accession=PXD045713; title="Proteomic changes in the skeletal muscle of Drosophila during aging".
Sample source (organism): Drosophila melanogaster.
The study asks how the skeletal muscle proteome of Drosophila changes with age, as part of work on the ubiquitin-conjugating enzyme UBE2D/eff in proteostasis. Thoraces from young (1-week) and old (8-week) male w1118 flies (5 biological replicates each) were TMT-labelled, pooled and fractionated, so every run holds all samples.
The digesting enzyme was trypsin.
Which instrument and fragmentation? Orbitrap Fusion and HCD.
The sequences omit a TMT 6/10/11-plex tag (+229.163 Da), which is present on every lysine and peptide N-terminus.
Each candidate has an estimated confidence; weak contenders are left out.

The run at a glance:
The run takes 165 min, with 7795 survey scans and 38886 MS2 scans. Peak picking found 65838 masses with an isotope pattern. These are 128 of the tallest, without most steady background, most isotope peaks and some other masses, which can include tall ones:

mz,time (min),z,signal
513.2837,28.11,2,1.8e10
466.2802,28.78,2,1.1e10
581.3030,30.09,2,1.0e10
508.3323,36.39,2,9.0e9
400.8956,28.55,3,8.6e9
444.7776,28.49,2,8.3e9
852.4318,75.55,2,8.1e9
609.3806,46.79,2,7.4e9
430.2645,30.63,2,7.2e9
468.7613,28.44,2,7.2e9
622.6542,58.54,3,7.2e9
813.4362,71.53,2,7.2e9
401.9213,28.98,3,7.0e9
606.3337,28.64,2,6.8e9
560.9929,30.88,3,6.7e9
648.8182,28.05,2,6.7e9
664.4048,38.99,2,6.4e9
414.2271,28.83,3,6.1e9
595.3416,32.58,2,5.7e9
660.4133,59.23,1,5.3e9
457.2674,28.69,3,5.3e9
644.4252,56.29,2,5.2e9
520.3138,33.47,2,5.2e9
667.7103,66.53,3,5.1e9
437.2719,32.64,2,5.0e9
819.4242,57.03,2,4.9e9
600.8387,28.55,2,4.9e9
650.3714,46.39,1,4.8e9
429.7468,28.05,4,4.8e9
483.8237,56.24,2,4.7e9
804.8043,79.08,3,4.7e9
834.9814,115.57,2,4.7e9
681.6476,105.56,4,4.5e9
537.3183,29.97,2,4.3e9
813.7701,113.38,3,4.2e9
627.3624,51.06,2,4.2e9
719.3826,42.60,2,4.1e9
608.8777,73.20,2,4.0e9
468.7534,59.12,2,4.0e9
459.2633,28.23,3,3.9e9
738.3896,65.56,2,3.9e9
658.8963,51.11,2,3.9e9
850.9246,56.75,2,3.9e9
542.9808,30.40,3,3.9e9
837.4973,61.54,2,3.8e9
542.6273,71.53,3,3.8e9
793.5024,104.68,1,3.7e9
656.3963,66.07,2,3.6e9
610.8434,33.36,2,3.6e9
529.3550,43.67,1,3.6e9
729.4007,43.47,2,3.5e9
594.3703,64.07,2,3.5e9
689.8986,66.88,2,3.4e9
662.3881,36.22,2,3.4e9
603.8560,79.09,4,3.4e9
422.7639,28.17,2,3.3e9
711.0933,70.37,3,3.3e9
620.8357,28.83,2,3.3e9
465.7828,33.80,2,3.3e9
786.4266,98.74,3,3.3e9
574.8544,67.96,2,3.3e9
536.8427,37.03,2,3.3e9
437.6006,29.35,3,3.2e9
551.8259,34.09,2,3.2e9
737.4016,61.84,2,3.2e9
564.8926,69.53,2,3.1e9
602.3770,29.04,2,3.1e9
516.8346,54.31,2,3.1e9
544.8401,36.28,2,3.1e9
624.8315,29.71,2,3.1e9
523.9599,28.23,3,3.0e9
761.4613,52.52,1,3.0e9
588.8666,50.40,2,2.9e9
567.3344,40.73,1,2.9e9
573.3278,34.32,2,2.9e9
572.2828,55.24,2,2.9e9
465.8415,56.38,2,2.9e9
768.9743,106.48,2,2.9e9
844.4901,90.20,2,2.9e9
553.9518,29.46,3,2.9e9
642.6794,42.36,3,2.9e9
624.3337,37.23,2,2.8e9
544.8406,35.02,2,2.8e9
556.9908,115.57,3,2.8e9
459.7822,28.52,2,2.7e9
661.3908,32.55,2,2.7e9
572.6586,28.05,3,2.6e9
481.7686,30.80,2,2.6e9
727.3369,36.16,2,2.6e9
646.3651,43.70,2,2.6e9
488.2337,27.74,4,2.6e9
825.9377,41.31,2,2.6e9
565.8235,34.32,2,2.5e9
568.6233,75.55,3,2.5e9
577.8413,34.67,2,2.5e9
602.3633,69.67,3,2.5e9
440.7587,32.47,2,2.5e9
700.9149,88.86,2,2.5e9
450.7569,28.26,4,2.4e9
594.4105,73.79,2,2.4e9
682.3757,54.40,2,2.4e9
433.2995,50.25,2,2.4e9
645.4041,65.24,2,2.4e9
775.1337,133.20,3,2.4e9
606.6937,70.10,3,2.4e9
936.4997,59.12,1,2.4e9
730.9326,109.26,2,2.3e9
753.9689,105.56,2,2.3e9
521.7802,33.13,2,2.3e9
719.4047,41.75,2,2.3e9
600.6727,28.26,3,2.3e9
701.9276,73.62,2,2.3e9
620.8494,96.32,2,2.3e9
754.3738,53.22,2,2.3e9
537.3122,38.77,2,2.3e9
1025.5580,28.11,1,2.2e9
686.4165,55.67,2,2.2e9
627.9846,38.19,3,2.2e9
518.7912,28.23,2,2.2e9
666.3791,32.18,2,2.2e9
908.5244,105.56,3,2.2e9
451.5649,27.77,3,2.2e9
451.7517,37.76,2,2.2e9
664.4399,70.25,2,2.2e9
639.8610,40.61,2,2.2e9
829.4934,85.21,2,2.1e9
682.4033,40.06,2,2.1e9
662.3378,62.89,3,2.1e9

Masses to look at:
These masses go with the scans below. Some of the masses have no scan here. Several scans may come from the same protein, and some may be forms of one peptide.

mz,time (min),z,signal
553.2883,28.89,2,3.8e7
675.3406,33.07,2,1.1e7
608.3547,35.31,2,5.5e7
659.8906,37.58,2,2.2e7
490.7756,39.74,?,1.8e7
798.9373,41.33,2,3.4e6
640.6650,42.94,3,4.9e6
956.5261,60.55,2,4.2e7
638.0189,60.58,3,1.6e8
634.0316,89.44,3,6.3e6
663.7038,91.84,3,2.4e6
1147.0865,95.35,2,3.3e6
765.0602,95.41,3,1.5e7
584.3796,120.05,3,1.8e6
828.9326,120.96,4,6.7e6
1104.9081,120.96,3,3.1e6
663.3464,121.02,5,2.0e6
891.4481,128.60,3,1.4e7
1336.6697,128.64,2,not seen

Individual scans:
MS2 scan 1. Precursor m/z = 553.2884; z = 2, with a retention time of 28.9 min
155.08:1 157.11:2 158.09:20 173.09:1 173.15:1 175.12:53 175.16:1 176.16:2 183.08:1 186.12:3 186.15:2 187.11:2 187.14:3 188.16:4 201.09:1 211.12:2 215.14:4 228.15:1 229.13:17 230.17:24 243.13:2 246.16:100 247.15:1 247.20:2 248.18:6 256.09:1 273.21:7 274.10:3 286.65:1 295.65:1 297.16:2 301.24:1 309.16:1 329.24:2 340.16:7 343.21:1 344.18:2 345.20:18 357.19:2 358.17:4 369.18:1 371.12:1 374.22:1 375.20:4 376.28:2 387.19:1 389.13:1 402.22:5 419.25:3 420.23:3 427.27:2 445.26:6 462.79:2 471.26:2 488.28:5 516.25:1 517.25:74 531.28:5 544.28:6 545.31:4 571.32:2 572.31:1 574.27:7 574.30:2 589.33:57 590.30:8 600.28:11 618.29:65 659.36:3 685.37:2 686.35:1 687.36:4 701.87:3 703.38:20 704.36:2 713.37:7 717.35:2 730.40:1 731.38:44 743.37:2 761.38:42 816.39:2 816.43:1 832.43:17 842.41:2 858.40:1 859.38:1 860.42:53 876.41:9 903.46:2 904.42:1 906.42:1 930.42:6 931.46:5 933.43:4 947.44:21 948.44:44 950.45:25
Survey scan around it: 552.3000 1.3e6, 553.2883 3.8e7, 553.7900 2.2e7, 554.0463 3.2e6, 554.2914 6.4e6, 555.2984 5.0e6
Top hit: DGDTLEAR (confident)
Fragment ions: 157.11: y1-H2O, 158.09: y1-NH3, 173.09: int(EA-CO), 175.12: y1, 183.08: int(EA-H2O), 187.14: int(TL-CO), 201.09: int(EA), 215.14: int(TL), 228.15: y2-H2O, 229.13: y2-NH3, 230.17: whole tag, 243.13: int(LE), 246.16: y2, 256.09: int(GDT-H2O), 274.10: int(GDT), 344.18: int(TLE), 345.20: b1, 357.19: y3-H2O, 358.17: y3-NH3, 374.22: a2, 375.20: y3, 387.19: int(GDTL), 402.22: b2, 471.26: y4-NH3, 488.28: y4, 517.25: b3, 544.28: prec-H2O²⁺, 571.32: y5-H2O, 572.31: y5-NH3, 589.33: y5, 590.30: a4, 600.28: b4-H2O, 618.29: b4, 686.35: y6-H2O, 703.38: a5, 704.36: y6, 713.37: b5-H2O, 731.38: b5, 743.37: y7-H2O, 761.38: y7, 832.43: a6, 842.41: b6-H2O, 860.42: b6, 903.46: a7, 931.46: b7

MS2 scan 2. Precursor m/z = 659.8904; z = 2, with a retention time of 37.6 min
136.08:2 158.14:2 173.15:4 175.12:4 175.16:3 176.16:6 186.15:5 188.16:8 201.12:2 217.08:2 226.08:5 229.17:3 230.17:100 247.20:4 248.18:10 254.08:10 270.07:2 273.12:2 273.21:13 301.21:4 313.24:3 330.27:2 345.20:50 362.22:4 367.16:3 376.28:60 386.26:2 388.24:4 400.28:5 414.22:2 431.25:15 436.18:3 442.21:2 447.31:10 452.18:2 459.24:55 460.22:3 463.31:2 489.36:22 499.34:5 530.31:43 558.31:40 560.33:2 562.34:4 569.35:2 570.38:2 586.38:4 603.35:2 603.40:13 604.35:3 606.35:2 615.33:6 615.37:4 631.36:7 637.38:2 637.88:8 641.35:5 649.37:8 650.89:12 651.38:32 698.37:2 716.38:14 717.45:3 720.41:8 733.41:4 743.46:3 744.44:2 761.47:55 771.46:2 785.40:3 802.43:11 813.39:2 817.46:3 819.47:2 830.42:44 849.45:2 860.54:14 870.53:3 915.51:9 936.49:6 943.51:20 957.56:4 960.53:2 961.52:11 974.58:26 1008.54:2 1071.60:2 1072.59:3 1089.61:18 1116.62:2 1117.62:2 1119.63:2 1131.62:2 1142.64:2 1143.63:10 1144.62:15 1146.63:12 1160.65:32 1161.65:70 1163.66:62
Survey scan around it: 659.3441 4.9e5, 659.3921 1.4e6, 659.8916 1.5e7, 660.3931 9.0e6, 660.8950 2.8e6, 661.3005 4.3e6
Top hit: DNVTGNLK (confident)
Fragment ions: 201.12: int(VT), 230.17: whole tag, 273.12: int(TGN), 345.20: b1, 376.28: y1, 431.25: a2, 442.21: b2-NH3, 459.24: b2, 489.36: y2, 530.31: a3, 558.31: b3, 586.38: y3-NH3, 603.40: y3, 641.35: b4-H2O, 650.89: prec-H2O²⁺, 651.38: prec-NH3²⁺, 698.37: b5-H2O, 716.38: b5, 743.46: y5-H2O, 744.44: y5-NH3, 761.47: y5, 802.43: a6, 813.39: b6-NH3, 830.42: b6, 860.54: y6, 915.51: a7, 943.51: b7, 957.56: y7-NH3, 974.58: y7

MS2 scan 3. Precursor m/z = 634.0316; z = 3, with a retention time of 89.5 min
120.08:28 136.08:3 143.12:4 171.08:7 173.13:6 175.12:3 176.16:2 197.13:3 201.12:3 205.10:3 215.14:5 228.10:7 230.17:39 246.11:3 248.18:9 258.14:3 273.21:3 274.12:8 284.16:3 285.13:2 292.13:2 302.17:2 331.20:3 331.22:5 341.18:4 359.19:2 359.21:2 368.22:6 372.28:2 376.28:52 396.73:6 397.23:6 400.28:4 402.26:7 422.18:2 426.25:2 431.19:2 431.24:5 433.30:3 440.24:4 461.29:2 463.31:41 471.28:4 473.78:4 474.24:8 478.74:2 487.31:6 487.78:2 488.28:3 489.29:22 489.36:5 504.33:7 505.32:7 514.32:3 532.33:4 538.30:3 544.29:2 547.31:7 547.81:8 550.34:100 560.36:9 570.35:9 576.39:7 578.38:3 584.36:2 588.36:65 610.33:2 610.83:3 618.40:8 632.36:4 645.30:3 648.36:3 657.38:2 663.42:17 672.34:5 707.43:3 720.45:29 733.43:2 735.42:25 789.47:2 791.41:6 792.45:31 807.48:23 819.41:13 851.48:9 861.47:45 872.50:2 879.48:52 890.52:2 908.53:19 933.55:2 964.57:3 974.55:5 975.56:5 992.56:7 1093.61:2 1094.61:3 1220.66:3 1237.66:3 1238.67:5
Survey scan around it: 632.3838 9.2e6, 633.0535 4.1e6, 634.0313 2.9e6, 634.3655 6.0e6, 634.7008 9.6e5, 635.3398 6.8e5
Top hit: TASVFGSITSGISSK (confident)
Fragment ions: 120.08: imm. F, 173.13: int(SI-CO), 197.13: int(IT-H2O), 201.12: int(SI), 205.10: int(FG), 215.14: int(IT), 228.10: int(TSG-H2O), 230.17: whole tag, 246.11: int(TSG), 258.14: int(ASV), 274.12: int(FGS-H2O), 284.16: int(SIT-H2O), 292.13: int(FGS), 302.17: int(SIT), 331.22: b1, 359.19: int(GSIT), 376.28: y1, 402.26: b2, 461.29: a3, 463.31: y2, 471.28: b3-H2O, 489.29: b3, 532.33: y3-H2O, 550.34: y3, 560.36: a4, 570.35: b4-H2O, 588.36: b4, 648.36: y11-NH3²⁺, 663.42: y4, 707.43: a5, 720.45: y5, 735.42: b5, 789.47: y6-H2O, 792.45: b6, 807.48: y6, 851.48: a7, 861.47: b7-H2O, 879.48: b7, 890.52: y7-H2O, 908.53: y7, 964.57: a8, 974.55: b8-H2O, 975.56: b8-H2O iso1, 992.56: b8, 1093.61: b9, 1094.61: b9 iso1, 1237.66: b11

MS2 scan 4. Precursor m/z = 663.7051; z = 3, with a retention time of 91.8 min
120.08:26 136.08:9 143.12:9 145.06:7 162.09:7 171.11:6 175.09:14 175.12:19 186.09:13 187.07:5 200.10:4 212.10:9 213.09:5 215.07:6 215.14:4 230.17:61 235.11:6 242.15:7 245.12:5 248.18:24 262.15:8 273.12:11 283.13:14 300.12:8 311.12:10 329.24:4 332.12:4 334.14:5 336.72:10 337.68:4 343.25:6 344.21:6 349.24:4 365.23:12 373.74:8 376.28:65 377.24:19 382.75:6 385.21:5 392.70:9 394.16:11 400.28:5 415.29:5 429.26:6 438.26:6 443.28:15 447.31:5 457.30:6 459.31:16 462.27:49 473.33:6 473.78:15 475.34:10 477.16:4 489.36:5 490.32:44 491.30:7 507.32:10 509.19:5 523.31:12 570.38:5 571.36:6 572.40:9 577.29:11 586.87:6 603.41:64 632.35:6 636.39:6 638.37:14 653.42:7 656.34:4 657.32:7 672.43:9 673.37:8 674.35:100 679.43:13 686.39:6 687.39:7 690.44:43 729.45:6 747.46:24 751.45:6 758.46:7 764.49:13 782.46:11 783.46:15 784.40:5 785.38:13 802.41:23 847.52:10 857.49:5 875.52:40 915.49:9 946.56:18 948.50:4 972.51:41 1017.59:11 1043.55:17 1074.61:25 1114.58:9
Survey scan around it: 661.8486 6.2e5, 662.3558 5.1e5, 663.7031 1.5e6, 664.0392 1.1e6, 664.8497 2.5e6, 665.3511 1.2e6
Top hit: FLLSGQAAGLQPDSISR (confident)
Fragment ions: 120.08: imm. F, 143.12: int(GL-CO), 145.06: int(SG), 171.11: int(GL), 175.12: y1, 186.09: int(GQ), 200.10: int(QA), 213.09: int(PD), 230.17: whole tag, 242.15: int(LQ), 245.12: y2-NH3, 262.15: y2, 273.12: int(SGQ), 300.12: int(PDS), 337.68: y6²⁺, 349.24: a1, 377.24: b1, 392.70: y7-H2O²⁺, 462.27: y4, 490.32: b2, 577.29: y5, 603.41: b3, 656.34: y6-H2O, 657.32: y6-NH3, 672.43: b4-H2O, 674.35: y6, 690.44: b4, 729.45: b5-H2O, 747.46: b5, 784.40: y7-H2O, 785.38: y7-NH3, 802.41: y7, 847.52: a6, 875.52: b6, 915.49: y8, 946.56: b7, 972.51: y9, 1017.59: b8, 1043.55: y10, 1074.61: b9, 1114.58: y11

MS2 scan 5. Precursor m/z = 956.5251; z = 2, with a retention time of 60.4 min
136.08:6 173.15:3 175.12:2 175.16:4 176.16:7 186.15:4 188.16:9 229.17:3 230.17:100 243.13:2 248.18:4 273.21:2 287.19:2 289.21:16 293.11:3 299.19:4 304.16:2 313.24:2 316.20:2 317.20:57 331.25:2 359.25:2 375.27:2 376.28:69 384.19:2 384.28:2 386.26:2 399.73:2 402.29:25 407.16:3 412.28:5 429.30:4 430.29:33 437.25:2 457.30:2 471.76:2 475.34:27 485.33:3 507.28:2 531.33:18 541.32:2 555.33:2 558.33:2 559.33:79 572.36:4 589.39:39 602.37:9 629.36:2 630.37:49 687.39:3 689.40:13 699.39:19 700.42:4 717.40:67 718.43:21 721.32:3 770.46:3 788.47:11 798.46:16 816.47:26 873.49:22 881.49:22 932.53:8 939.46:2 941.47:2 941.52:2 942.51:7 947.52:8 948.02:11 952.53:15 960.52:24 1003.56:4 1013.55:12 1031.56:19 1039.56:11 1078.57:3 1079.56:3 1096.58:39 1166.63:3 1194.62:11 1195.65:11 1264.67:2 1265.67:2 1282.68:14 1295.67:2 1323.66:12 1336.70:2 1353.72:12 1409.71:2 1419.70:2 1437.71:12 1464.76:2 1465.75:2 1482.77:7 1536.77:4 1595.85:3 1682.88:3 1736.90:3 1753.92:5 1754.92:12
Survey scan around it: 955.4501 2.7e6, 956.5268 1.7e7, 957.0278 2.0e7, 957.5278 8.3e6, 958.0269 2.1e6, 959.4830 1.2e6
Top hit: SIEASVGSAYENVK (confident)
Fragment ions: 136.08: imm. Y, 230.17: whole tag, 243.13: int(IE), 289.21: a1, 293.11: int(YE), 317.20: b1, 359.25: y1-NH3, 376.28: y1, 402.29: a2, 407.16: int(YEN), 412.28: b2-H2O, 430.29: b2, 475.34: y2, 531.33: a3, 541.32: b3-H2O, 559.33: b3, 572.36: y3-NH3, 589.39: y3, 602.37: a4, 630.37: b4, 689.40: a5, 699.39: b5-H2O, 700.42: y4-H2O, 717.40: b5, 718.43: y4, 788.47: a6, 798.46: b6-H2O, 816.47: b6, 873.49: b7, 881.49: y5, 932.53: a8, 942.51: b8-H2O, 947.52: prec-H2O²⁺, 948.02: prec-NH3²⁺, 952.53: y6, 960.52: b8, 1003.56: a9, 1013.55: b9-H2O, 1031.56: b9, 1039.56: y7, 1078.57: y8-H2O, 1079.56: y8-NH3, 1096.58: y8, 1166.63: a10, 1194.62: b10, 1195.65: y9, 1264.67: y10-H2O, 1265.67: y10-NH3, 1282.68: y10, 1295.67: a11, 1323.66: b11, 1336.70: y11-NH3, 1353.72: y11, 1409.71: a12, 1419.70: b12-H2O, 1437.71: b12, 1464.76: y12-H2O, 1465.75: y12-NH3, 1482.77: y12, 1536.77: b13, 1595.85: y13

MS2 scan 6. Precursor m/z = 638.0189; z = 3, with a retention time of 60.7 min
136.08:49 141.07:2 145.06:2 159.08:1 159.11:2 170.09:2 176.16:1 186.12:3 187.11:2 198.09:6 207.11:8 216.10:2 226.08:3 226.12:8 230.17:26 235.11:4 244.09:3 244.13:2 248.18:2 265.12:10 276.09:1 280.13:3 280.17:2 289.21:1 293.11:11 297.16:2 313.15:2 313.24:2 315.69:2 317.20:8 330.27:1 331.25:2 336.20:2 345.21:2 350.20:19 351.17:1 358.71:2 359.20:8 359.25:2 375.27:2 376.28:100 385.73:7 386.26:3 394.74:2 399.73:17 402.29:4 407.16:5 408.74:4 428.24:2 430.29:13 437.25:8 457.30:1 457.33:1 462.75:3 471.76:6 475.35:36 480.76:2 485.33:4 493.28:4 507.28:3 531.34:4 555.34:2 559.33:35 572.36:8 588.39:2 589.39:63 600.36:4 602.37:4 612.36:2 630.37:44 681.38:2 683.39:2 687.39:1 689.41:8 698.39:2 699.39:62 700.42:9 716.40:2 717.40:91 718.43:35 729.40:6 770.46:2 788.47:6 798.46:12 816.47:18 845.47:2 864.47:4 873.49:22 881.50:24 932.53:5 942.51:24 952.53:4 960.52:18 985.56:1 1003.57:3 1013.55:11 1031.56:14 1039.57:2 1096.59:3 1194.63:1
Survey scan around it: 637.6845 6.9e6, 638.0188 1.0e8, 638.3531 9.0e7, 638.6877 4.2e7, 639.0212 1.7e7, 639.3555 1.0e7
The same neutral mass as scan 5, in a different charge state and at about the same time. The peaks in common include scan 5's y1, y2, y3, y4, y5, y6, y7 and y8.
Top hit: SIEASVGSAYENVK (confident)
Fragment ions: 136.08: imm. Y, 141.07: int(AS-H2O), 145.06: int(GS), 159.08: int(AS), 159.11: int(SV-CO), 187.11: int(SV), 198.09: int(GSA-H2O), 207.11: int(AY-CO), 216.10: int(GSA), 226.08: int(EN-H2O), 226.12: int(SVG-H2O), 230.17: whole tag, 235.11: int(AY), 244.09: int(EN), 244.13: int(SVG), 265.12: int(YE-CO), 289.21: a1, 293.11: int(YE), 317.20: b1, 359.25: y1-NH3, 376.28: y1, 402.29: a2, 407.16: int(YEN), 430.29: b2, 457.33: y2-H2O, 475.35: y2, 531.34: a3, 559.33: b3, 572.36: y3-NH3, 589.39: y3, 602.37: a4, 612.36: b4-H2O, 630.37: b4, 689.41: a5, 699.39: b5-H2O, 700.42: y4-H2O, 717.40: b5, 718.43: y4, 788.47: a6, 798.46: b6-H2O, 816.47: b6, 864.47: y5-NH3, 873.49: b7, 881.50: y5, 932.53: a8, 942.51: b8-H2O, 952.53: y6, 960.52: b8, 1003.57: a9, 1013.55: b9-H2O, 1031.56: b9, 1039.57: y7, 1096.59: y8, 1194.63: b10

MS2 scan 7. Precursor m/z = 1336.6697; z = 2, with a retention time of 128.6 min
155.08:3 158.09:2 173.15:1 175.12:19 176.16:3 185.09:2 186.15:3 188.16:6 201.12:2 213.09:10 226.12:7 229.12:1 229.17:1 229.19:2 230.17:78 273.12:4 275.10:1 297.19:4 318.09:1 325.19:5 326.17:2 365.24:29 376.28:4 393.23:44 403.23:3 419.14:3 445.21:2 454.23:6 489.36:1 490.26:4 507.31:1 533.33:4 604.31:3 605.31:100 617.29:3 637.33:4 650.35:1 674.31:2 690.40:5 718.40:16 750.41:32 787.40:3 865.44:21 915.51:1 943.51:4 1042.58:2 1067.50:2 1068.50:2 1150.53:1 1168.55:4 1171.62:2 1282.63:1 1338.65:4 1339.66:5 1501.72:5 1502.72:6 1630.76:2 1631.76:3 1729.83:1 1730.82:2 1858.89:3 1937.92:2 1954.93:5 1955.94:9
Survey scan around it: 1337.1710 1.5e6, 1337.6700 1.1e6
Top hit: YPDIPGAVEYGITSDDLFSLDR (confident)
Fragment ions: 155.08: int(PG), 158.09: y1-NH3, 175.12: y1, 185.09: int(PD-CO), 201.12: int(SL), 213.09: int(PD), 226.12: int(PGA), 229.12: int(DI), 230.17: whole tag, 273.12: y2-NH3, 318.09: int(SDD), 325.19: int(PGAV), 326.17: int(PDI), 365.24: a1, 393.23: b1, 403.23: y3, 419.14: int(TSDD), 454.23: int(PGAVE), 490.26: y4, 605.31: b3, 617.29: int(PGAVEY), 637.33: y5, 690.40: a4, 718.40: b4, 750.41: y6, 865.44: y7, 915.51: a7, 943.51: b7, 1042.58: b8, 1067.50: y9, 1068.50: y9 iso1, 1150.53: y10-H2O, 1168.55: y10, 1171.62: b9, 1338.65: y12, 1339.66: y12 iso1, 1501.72: y13, 1502.72: y13 iso1, 1630.76: y14, 1631.76: y14 iso1, 1729.83: y15, 1730.82: y15 iso1, 1937.92: y18-NH3, 1954.93: y18, 1955.94: y18 iso1

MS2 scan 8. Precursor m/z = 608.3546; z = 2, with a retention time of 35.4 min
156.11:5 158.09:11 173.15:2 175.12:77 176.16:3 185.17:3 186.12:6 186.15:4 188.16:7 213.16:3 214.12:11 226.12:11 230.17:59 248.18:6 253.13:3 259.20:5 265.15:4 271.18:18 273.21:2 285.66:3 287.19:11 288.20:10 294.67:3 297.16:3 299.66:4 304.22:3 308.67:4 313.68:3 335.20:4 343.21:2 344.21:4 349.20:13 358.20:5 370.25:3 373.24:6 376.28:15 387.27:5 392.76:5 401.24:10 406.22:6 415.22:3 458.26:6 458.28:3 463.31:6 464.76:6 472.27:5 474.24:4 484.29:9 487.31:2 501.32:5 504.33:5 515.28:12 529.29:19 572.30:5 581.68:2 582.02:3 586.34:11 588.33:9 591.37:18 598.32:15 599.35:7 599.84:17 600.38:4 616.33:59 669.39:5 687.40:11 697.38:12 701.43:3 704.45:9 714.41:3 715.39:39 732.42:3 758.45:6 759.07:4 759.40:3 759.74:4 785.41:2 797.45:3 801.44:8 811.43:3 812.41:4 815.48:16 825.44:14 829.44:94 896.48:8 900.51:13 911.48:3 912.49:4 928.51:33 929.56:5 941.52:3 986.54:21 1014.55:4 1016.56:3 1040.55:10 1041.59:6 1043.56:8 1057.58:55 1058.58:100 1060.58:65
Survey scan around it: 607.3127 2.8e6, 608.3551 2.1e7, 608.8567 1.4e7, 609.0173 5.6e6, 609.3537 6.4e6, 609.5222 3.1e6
Top hit: GNGGTVNVLR (confident)
Fragment ions: 158.09: y1-NH3, 175.12: y1, 185.17: int(VL-CO), 186.12: int(VN-CO), 213.16: int(VL), 214.12: int(VN), 230.17: whole tag, 259.20: a1, 271.18: y2-NH3, 287.19: b1, 288.20: y2, 370.25: y3-NH3, 373.24: a2, 387.27: y3, 401.24: b2, 458.26: b3, 484.29: y4-NH3, 501.32: y4, 515.28: b4, 588.33: a5, 598.32: b5-H2O, 599.35: prec-H2O²⁺, 599.84: prec-NH3²⁺, 600.38: y5, 616.33: b5, 687.40: a6, 697.38: b6-H2O, 701.43: y6, 715.39: b6, 758.45: y7, 801.44: a7, 811.43: b7-H2O, 812.41: b7-NH3, 815.48: y8, 829.44: b7, 900.51: a8, 911.48: b8-NH3, 912.49: y9-NH3, 928.51: b8, 1041.59: b9

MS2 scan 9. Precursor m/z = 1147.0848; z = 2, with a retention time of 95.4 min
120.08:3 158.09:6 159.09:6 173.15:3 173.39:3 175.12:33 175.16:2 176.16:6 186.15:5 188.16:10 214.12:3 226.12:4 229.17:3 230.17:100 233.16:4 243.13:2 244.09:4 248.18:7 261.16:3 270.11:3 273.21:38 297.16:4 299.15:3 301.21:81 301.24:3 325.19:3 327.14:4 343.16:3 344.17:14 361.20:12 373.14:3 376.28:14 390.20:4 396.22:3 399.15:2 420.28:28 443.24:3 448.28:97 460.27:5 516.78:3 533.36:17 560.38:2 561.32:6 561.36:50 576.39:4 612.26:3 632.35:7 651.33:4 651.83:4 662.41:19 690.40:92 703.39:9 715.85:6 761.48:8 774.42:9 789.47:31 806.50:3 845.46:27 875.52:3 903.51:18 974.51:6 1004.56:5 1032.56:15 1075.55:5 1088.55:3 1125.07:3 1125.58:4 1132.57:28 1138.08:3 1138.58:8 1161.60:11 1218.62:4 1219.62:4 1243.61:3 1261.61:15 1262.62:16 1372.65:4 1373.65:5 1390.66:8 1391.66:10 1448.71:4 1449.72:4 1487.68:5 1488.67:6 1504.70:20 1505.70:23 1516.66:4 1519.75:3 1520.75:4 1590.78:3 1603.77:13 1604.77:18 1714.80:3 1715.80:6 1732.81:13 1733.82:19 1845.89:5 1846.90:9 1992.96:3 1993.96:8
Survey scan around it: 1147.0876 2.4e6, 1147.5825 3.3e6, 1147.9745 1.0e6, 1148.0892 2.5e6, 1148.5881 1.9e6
Top hit: AFIEVNEEGTEAAAATVWR (confident)
Fragment ions: 120.08: imm. F, 158.09: y1-NH3, 159.09: imm. W, 175.12: y1, 214.12: int(VN), 230.17: whole tag, 233.16: int(FI-CO), 243.13: int(IE), 244.09: int(NE), 261.16: int(FI), 273.21: a1, 301.21: b1, 343.16: int(EVN), 344.17: y2-NH3, 361.20: y2, 373.14: int(NEE), 390.20: int(FIE), 420.28: a2, 443.24: y3-NH3, 448.28: b2, 460.27: y3, 533.36: a3, 561.32: y4, 561.36: b3, 632.35: y5, 662.41: a4, 690.40: b4, 703.39: y6, 761.48: a5, 774.42: y7, 789.47: b5, 845.46: y8, 875.52: a6, 903.51: b6, 974.51: y9, 1004.56: a7, 1032.56: b7, 1075.55: y10, 1132.57: y11, 1138.08: prec-H2O²⁺, 1138.58: prec-NH3²⁺, 1161.60: b8, 1218.62: b9, 1219.62: b9 iso1, 1243.61: y12-H2O, 1261.61: y12, 1262.62: y12 iso1, 1372.65: y13-H2O, 1373.65: y13-H2O iso1, 1390.66: y13, 1391.66: y13 iso1, 1448.71: b11, 1449.72: b11 iso1, 1487.68: y14-NH3, 1488.67: y14-NH3 iso1, 1504.70: y14, 1505.70: y14 iso1, 1519.75: b12, 1520.75: b12 iso1, 1590.78: b13, 1603.77: y15, 1604.77: y15 iso1, 1714.80: y16-H2O, 1715.80: y16-H2O iso1, 1732.81: y16, 1733.82: y16 iso1, 1845.89: y17, 1846.90: y17 iso1, 1992.96: y18, 1993.96: y18 iso1

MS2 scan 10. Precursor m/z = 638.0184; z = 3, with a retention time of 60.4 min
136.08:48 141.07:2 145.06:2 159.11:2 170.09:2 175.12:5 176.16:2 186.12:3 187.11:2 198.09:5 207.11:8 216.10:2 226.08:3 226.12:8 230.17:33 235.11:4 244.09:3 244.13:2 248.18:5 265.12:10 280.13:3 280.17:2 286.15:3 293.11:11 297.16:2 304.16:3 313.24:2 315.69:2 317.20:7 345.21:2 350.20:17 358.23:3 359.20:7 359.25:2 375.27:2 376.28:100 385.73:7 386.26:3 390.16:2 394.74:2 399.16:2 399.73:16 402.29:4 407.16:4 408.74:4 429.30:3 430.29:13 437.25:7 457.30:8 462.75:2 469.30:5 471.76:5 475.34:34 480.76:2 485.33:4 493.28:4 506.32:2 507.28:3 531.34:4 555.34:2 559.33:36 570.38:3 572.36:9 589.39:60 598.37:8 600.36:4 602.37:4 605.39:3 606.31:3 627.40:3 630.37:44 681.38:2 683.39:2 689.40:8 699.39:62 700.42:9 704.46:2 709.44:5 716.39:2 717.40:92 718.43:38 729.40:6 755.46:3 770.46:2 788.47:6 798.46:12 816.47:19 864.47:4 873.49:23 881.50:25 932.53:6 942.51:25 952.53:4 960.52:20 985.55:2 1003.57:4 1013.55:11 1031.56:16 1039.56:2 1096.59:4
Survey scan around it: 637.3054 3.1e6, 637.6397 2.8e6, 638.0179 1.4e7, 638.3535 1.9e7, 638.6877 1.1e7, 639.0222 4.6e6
Same precursor as scan 6 and at about the same time. Shared peaks include scan 6's y1, y2, y3, y4, y5, y6, y7 and y8.
Top hit: SIEASVGSAYENVK (confident)
Fragment ions: 136.08: imm. Y, 145.06: int(GS), 159.11: int(SV-CO), 187.11: int(SV), 198.09: int(GSA-H2O), 207.11: int(AY-CO), 216.10: int(GSA), 226.08: int(EN-H2O), 226.12: int(SVG-H2O), 230.17: whole tag, 235.11: int(AY), 244.09: int(EN), 244.13: int(SVG), 265.12: int(YE-CO), 293.11: int(YE), 317.20: b1, 359.25: y1-NH3, 376.28: y1, 402.29: a2, 407.16: int(YEN), 430.29: b2, 475.34: y2, 531.34: a3, 559.33: b3, 572.36: y3-NH3, 589.39: y3, 602.37: a4, 630.37: b4, 689.40: a5, 699.39: b5-H2O, 700.42: y4-H2O, 717.40: b5, 718.43: y4, 788.47: a6, 798.46: b6-H2O, 816.47: b6, 864.47: y5-NH3, 873.49: b7, 881.50: y5, 932.53: a8, 942.51: b8-H2O, 952.53: y6, 960.52: b8, 1003.57: a9, 1013.55: b9-H2O, 1031.56: b9, 1039.56: y7, 1096.59: y8

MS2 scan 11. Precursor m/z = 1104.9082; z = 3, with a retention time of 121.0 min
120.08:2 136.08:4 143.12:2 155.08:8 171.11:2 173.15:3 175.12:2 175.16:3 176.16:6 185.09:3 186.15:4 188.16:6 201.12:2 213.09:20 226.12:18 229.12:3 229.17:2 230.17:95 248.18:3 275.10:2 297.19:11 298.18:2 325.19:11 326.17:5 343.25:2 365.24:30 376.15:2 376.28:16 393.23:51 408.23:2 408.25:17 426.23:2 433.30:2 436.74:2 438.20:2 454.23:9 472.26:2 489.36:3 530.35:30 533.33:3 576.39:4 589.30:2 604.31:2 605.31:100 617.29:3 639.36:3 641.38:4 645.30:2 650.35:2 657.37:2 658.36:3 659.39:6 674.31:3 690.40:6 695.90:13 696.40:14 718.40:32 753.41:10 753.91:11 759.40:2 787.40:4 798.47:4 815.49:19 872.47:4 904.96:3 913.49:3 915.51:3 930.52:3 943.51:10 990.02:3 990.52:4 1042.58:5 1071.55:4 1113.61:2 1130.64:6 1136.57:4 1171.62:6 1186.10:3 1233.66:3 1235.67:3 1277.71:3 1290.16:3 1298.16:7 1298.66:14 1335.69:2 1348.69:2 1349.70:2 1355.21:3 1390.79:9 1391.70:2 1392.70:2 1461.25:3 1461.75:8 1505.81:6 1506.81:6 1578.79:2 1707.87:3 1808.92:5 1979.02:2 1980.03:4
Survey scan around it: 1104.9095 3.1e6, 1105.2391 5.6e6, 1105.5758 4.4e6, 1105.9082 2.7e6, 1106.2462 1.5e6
Compared with scan 7, this peptide measures about 640.38 Da heavier. Shared peaks include scan 7's b1, b3, b4, b7, b8 and b9. Moved by the same mass: scan 7's y1 to 815.49 (y5 here), y4 to 1130.64 (y8 here), y5 to 1277.71 (y9 here), y6 to 1390.79 (y10 here), y7 to 1505.81 (y11 here).
Top hit: YPDIPGAVEYGITSDDLFSLDREPGK (confident)
Fragment ions: 120.08: imm. F, 136.08: imm. Y, 143.12: int(AV-CO), 155.08: int(PG), 171.11: int(AV), 185.09: int(PD-CO), 201.12: int(SL), 213.09: int(PD), 226.12: int(PGA), 229.12: int(DI), 230.17: whole tag, 325.19: int(PGAV), 326.17: int(PDI), 365.24: a1, 376.28: y1, 393.23: b1, 408.25: y5²⁺, 433.30: y2, 454.23: int(PGAVE), 530.35: y3, 605.31: b3, 617.29: int(PGAVEY), 639.36: y9²⁺, 641.38: y4-H2O, 659.39: y4, 690.40: a4, 695.90: y10²⁺, 696.40: y10²⁺ iso1, 718.40: b4, 753.41: y11²⁺, 753.91: y11²⁺ iso1, 798.47: y5-NH3, 815.49: y5, 872.47: b6, 904.96: y14²⁺, 913.49: y6-NH3, 915.51: a7, 930.52: y6, 943.51: b7, 990.02: y16²⁺, 990.52: y16²⁺ iso1, 1042.58: b8, 1071.55: y17²⁺, 1113.61: y8-NH3, 1130.64: y8, 1171.62: b9, 1277.71: y9, 1298.16: y22²⁺, 1298.66: y22²⁺ iso1, 1390.79: y10, 1391.70: b11, 1392.70: b11 iso1, 1505.81: y11, 1506.81: y11 iso1, 1707.87: y13, 1808.92: y14, 1979.02: y16, 1980.03: y16 iso1

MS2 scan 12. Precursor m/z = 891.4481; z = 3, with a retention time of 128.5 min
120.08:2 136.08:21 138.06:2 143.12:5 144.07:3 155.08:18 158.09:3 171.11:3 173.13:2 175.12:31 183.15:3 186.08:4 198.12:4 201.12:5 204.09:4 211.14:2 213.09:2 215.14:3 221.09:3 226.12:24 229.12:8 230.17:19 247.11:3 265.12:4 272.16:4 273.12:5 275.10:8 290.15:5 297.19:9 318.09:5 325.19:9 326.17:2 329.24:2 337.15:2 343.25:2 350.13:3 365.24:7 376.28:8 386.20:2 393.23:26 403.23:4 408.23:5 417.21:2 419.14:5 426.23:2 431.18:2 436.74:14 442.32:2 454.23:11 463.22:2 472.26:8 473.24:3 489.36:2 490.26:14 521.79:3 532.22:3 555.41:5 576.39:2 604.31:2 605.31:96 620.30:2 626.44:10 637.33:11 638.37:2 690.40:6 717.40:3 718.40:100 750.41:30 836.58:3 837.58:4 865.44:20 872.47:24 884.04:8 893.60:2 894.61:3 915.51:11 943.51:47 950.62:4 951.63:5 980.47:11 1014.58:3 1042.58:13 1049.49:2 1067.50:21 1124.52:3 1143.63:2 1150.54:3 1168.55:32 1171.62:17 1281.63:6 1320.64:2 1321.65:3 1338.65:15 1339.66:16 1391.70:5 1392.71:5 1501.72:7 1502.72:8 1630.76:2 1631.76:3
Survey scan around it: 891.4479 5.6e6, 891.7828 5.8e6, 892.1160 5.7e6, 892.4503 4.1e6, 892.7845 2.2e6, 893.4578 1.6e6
The same neutral mass as scan 7, in a different charge state and at about the same time. The peaks in common include scan 7's y5, y6, y7, y9, y10, y12, y13 and y14.
Top hit: YPDIPGAVEYGITSDDLFSLDR (confident)
Fragment ions: 120.08: imm. F, 136.08: imm. Y, 143.12: int(AV-CO), 155.08: int(PG), 158.09: y1-NH3, 171.11: int(AV), 173.13: int(SL-CO), 175.12: y1, 183.15: int(IP-CO), 201.12: int(SL), 211.14: int(IP), 213.09: int(PD), 215.14: int(IT), 221.09: int(YG), 226.12: int(PGA), 229.12: int(DI), 230.17: whole tag, 272.16: int(GIT), 273.12: y2-NH3, 290.15: y2, 318.09: int(SDD), 325.19: int(PGAV), 326.17: int(PDI), 350.13: int(EYG), 365.24: a1, 386.20: y3-NH3, 393.23: b1, 403.23: y3, 419.14: int(TSDD), 431.18: int(SDDL), 454.23: int(PGAVE), 463.22: int(AVEY), 473.24: y4-NH3, 490.26: y4, 605.31: b3, 620.30: y5-NH3, 637.33: y5, 690.40: a4, 718.40: b4, 750.41: y6, 865.44: y7, 872.47: b6, 915.51: a7, 943.51: b7, 980.47: y8, 1014.58: a8, 1042.58: b8, 1049.49: y9-H2O, 1067.50: y9, 1143.63: a9, 1150.54: y10-H2O, 1168.55: y10, 1171.62: b9, 1281.63: y11, 1320.64: y12-H2O, 1321.65: y12-H2O iso1, 1338.65: y12, 1339.66: y12 iso1, 1391.70: b11, 1392.71: b11 iso1, 1501.72: y13, 1502.72: y13 iso1, 1630.76: y14, 1631.76: y14 iso1

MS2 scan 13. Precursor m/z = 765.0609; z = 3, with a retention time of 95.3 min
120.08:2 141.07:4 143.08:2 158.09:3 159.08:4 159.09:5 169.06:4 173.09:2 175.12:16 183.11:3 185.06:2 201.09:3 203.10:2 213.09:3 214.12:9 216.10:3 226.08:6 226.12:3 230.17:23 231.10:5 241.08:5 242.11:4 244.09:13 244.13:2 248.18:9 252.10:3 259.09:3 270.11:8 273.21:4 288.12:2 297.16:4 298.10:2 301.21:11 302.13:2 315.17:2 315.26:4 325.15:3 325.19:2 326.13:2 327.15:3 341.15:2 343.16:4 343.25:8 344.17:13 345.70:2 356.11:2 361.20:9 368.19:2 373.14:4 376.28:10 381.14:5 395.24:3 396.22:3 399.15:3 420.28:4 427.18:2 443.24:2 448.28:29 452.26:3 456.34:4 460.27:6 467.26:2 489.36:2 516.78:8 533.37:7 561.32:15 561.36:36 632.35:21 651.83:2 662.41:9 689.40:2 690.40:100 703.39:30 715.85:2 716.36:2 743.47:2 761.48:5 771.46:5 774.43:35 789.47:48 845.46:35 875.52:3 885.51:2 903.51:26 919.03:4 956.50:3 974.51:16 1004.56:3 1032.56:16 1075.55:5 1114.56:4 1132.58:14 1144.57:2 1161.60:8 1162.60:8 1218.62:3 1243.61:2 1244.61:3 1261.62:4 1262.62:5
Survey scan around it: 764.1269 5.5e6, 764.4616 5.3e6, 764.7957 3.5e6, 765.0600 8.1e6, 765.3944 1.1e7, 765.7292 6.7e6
Same neutral mass as scan 9, in a different charge state and at about the same time. Recurring here: that scan's y5, y6, y7, y8, y9, y10, y11 and y12.
Top hit: AFIEVNEEGTEAAAATVWR (confident)
Fragment ions: 120.08: imm. F, 141.07: int(GT-H2O), 143.08: int(AA), 158.09: y1-NH3, 159.08: int(GT), 159.09: imm. W, 173.09: int(AT), 175.12: y1, 201.09: int(EA), 203.10: int(TE-CO), 213.09: int(TE-H2O), 214.12: int(VN), 216.10: int(NE-CO), 226.08: int(NE-H2O), 226.12: int(AAT-H2O), 230.17: whole tag, 231.10: int(TE), 241.08: int(EE-H2O), 244.09: int(NE), 244.13: int(AAT), 259.09: int(EE), 270.11: int(EGT-H2O), 273.21: a1, 288.12: int(EGT), 301.21: b1, 302.13: int(TEA), 315.17: int(AAAT), 325.15: int(EVN-H2O), 343.16: int(EVN), 344.17: y2-NH3, 361.20: y2, 373.14: int(NEE), 420.28: a2, 443.24: y3-NH3, 448.28: b2, 460.27: y3, 533.37: a3, 561.32: y4, 561.36: b3, 632.35: y5, 662.41: a4, 690.40: b4, 703.39: y6, 761.48: a5, 771.46: b5-H2O, 774.43: y7, 789.47: b5, 845.46: y8, 875.52: a6, 885.51: b6-H2O, 903.51: b6, 956.50: y9-H2O, 974.51: y9, 1004.56: a7, 1032.56: b7, 1075.55: y10, 1114.56: y11-H2O, 1132.58: y11, 1144.57: b8-NH3, 1161.60: b8, 1162.60: b8 iso1, 1218.62: b9, 1243.61: y12-H2O, 1244.61: y12-H2O iso1, 1261.62: y12, 1262.62: y12 iso1

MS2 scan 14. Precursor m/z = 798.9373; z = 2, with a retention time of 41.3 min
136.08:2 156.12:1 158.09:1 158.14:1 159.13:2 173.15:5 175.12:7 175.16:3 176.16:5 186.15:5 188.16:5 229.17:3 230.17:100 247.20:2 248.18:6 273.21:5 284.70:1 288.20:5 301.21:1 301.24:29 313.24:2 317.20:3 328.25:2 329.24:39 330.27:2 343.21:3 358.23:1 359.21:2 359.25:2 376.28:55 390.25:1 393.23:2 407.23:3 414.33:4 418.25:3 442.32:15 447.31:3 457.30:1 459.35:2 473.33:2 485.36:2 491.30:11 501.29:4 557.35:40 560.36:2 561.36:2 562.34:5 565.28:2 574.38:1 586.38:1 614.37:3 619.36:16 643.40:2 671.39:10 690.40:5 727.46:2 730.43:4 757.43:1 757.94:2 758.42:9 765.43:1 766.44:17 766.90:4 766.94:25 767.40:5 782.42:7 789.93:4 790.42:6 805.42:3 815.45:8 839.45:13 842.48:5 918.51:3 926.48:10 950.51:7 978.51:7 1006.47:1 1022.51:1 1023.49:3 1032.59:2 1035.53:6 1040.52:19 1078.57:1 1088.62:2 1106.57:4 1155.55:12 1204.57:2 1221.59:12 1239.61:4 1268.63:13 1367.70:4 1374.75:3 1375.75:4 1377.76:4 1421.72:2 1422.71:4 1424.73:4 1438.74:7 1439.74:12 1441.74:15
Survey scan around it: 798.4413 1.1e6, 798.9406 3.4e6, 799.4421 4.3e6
Top hit: VIDNSGYGADK (confident)
Fragment ions: 136.08: imm. Y, 230.17: whole tag, 301.24: a1, 329.24: b1, 359.25: y1-NH3, 376.28: y1, 414.33: a2, 442.32: b2, 491.30: y2, 557.35: b3, 562.34: y3, 619.36: y4, 643.40: a4, 671.39: b4, 730.43: a5, 758.42: b5, 782.42: y5, 789.93: prec-H2O²⁺, 790.42: prec-NH3²⁺, 815.45: b6, 839.45: y6, 926.48: y7, 950.51: a7, 978.51: b7, 1022.51: y8-H2O, 1023.49: y8-NH3, 1035.53: b8, 1040.52: y8, 1078.57: a9, 1106.57: b9, 1155.55: y9, 1204.57: b10-NH3, 1221.59: b10, 1268.63: y10

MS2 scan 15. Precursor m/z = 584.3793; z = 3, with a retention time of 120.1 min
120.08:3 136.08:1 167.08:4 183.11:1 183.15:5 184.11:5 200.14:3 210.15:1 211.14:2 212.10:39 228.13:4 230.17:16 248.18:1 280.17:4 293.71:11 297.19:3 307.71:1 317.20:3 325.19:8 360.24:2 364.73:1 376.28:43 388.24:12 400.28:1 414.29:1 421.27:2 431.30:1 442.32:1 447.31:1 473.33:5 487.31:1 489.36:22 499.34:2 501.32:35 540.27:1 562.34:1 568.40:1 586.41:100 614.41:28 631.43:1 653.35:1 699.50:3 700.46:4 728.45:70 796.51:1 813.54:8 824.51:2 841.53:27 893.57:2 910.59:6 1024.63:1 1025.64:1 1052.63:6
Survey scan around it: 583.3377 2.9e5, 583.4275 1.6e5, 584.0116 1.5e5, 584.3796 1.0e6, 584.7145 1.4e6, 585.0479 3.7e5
Top hit: SALINLPNIPLK (confident)
Fragment ions: 183.15: int(LP-CO), 184.11: int(PN-CO), 200.14: int(IN-CO), 211.14: int(LP), 212.10: int(PN), 228.13: int(IN), 230.17: whole tag, 293.71: y3²⁺, 317.20: b1, 325.19: int(NLP), 360.24: a2, 376.28: y1, 388.24: b2, 473.33: a3, 489.36: y2, 501.32: b3, 568.40: y3-H2O, 586.41: y3, 614.41: b4, 699.50: y4, 700.46: a5, 728.45: b5, 796.51: y5-NH3, 813.54: y5, 824.51: b6-NH3, 841.53: b6, 893.57: y6-NH3, 910.59: y6, 1024.63: a8, 1025.64: a8 iso1, 1052.63: b8

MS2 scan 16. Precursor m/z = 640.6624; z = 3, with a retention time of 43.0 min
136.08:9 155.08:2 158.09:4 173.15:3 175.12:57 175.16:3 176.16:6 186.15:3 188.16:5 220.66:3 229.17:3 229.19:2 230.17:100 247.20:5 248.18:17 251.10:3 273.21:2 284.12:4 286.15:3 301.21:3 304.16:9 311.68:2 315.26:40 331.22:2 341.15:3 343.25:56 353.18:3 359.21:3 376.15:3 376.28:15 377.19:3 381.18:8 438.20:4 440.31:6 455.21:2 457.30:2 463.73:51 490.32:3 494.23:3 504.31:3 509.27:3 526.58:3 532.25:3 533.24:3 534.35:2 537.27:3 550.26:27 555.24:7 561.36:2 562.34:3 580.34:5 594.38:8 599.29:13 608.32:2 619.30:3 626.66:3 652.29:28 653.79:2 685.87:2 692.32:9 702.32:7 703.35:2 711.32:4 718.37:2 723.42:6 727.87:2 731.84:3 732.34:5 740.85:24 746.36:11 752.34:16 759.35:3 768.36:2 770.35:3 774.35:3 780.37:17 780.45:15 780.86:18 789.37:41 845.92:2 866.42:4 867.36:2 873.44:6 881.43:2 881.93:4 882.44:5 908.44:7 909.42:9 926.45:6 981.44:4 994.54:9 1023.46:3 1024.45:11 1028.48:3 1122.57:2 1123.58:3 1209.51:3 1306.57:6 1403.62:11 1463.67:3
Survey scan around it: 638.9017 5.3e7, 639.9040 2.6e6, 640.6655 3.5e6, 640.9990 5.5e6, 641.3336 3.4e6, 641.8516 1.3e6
Top hit: LPPGEGVDYGRPYDR (probable)
Fragment ions: 136.08: imm. Y, 155.08: int(PG), 158.09: y1-NH3, 175.12: y1, 230.17: whole tag, 284.12: int(PGE), 315.26: a1, 341.15: int(PGEG), 343.25: b1, 376.15: int(PYD), 377.19: int(YGR), 381.18: int(PPGE), 438.20: int(PPGEG), 440.31: b2, 455.21: y7-NH3²⁺, 463.73: y7²⁺, 494.23: y13³⁺, 526.58: y14³⁺, 532.25: y4-H2O, 533.24: y4-NH3, 537.27: int(PPGEGV), 550.26: y4, 555.24: int(PGEGVD), 594.38: b4, 599.29: y10²⁺, 685.87: b11²⁺, 692.32: y12²⁺, 723.42: b5, 731.84: y13-H2O²⁺, 732.34: y13-NH3²⁺, 740.85: y13²⁺, 746.36: y6-NH3, 780.37: y14-H2O²⁺, 780.45: b6, 780.86: y14-NH3²⁺, 789.37: y14²⁺, 873.44: b14²⁺, 908.44: y7-H2O, 909.42: y7-NH3, 926.45: y7, 994.54: b8, 1023.46: y8-H2O, 1024.45: y8-NH3, 1463.67: y13-NH3

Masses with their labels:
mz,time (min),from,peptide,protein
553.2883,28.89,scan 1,DGDTLEAR,nompA
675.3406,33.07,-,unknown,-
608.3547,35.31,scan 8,GNGGTVNVLR,nompA
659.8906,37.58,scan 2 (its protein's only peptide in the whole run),DNVTGNLK,Cs1 (rests on one peptide)
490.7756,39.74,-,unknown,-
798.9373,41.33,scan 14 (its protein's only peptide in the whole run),VIDNSGYGADK,CadN (rests on one peptide)
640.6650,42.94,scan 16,LPPGEGVDYGRPYDR,nompA
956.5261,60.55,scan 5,SIEASVGSAYENVK,LD44733p (Q95RC4)
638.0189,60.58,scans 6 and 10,SIEASVGSAYENVK,LD44733p (Q95RC4)
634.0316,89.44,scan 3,TASVFGSITSGISSK,LD44733p (Q95RC4)
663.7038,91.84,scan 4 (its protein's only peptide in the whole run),FLLSGQAAGLQPDSISR,htt (rests on one peptide)
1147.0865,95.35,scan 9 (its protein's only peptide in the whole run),AFIEVNEEGTEAAAATVWR,Spn42Da (rests on one peptide)
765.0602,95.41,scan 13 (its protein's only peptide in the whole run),AFIEVNEEGTEAAAATVWR,Spn42Da (rests on one peptide)
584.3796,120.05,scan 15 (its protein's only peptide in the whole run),SALINLPNIPLK,Cyp12a5 (or a close relative) (rests on one peptide)
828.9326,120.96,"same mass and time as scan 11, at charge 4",YPDIPGAVEYGITSDDLFSLDREPGK,Trxr1
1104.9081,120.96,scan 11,YPDIPGAVEYGITSDDLFSLDREPGK,Trxr1
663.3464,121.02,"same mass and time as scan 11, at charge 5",YPDIPGAVEYGITSDDLFSLDREPGK,Trxr1
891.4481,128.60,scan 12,YPDIPGAVEYGITSDDLFSLDR,Trxr1
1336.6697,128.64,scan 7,YPDIPGAVEYGITSDDLFSLDR,Trxr1

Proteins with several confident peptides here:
- Scans 1, 8 and 16: 3 peptides of No-mechanoreceptor potential A long isoform (nompA, Q9BMD5). These scans cover residues 490-504, 1058-1067 and 1223-1230 of its 1557 residues.
- Scans 3, 5, 6 and 10: 2 peptides of LD44733p (CG5174, Q95RC4). These scans cover residues 134-148 and 160-173 of its 208 residues.
- Scans 7, 11 and 12: 2 peptides of Thioredoxin reductase 1, mitochondrial (Trxr1, P91938). These scans cover residues 269-294 of its 596 residues.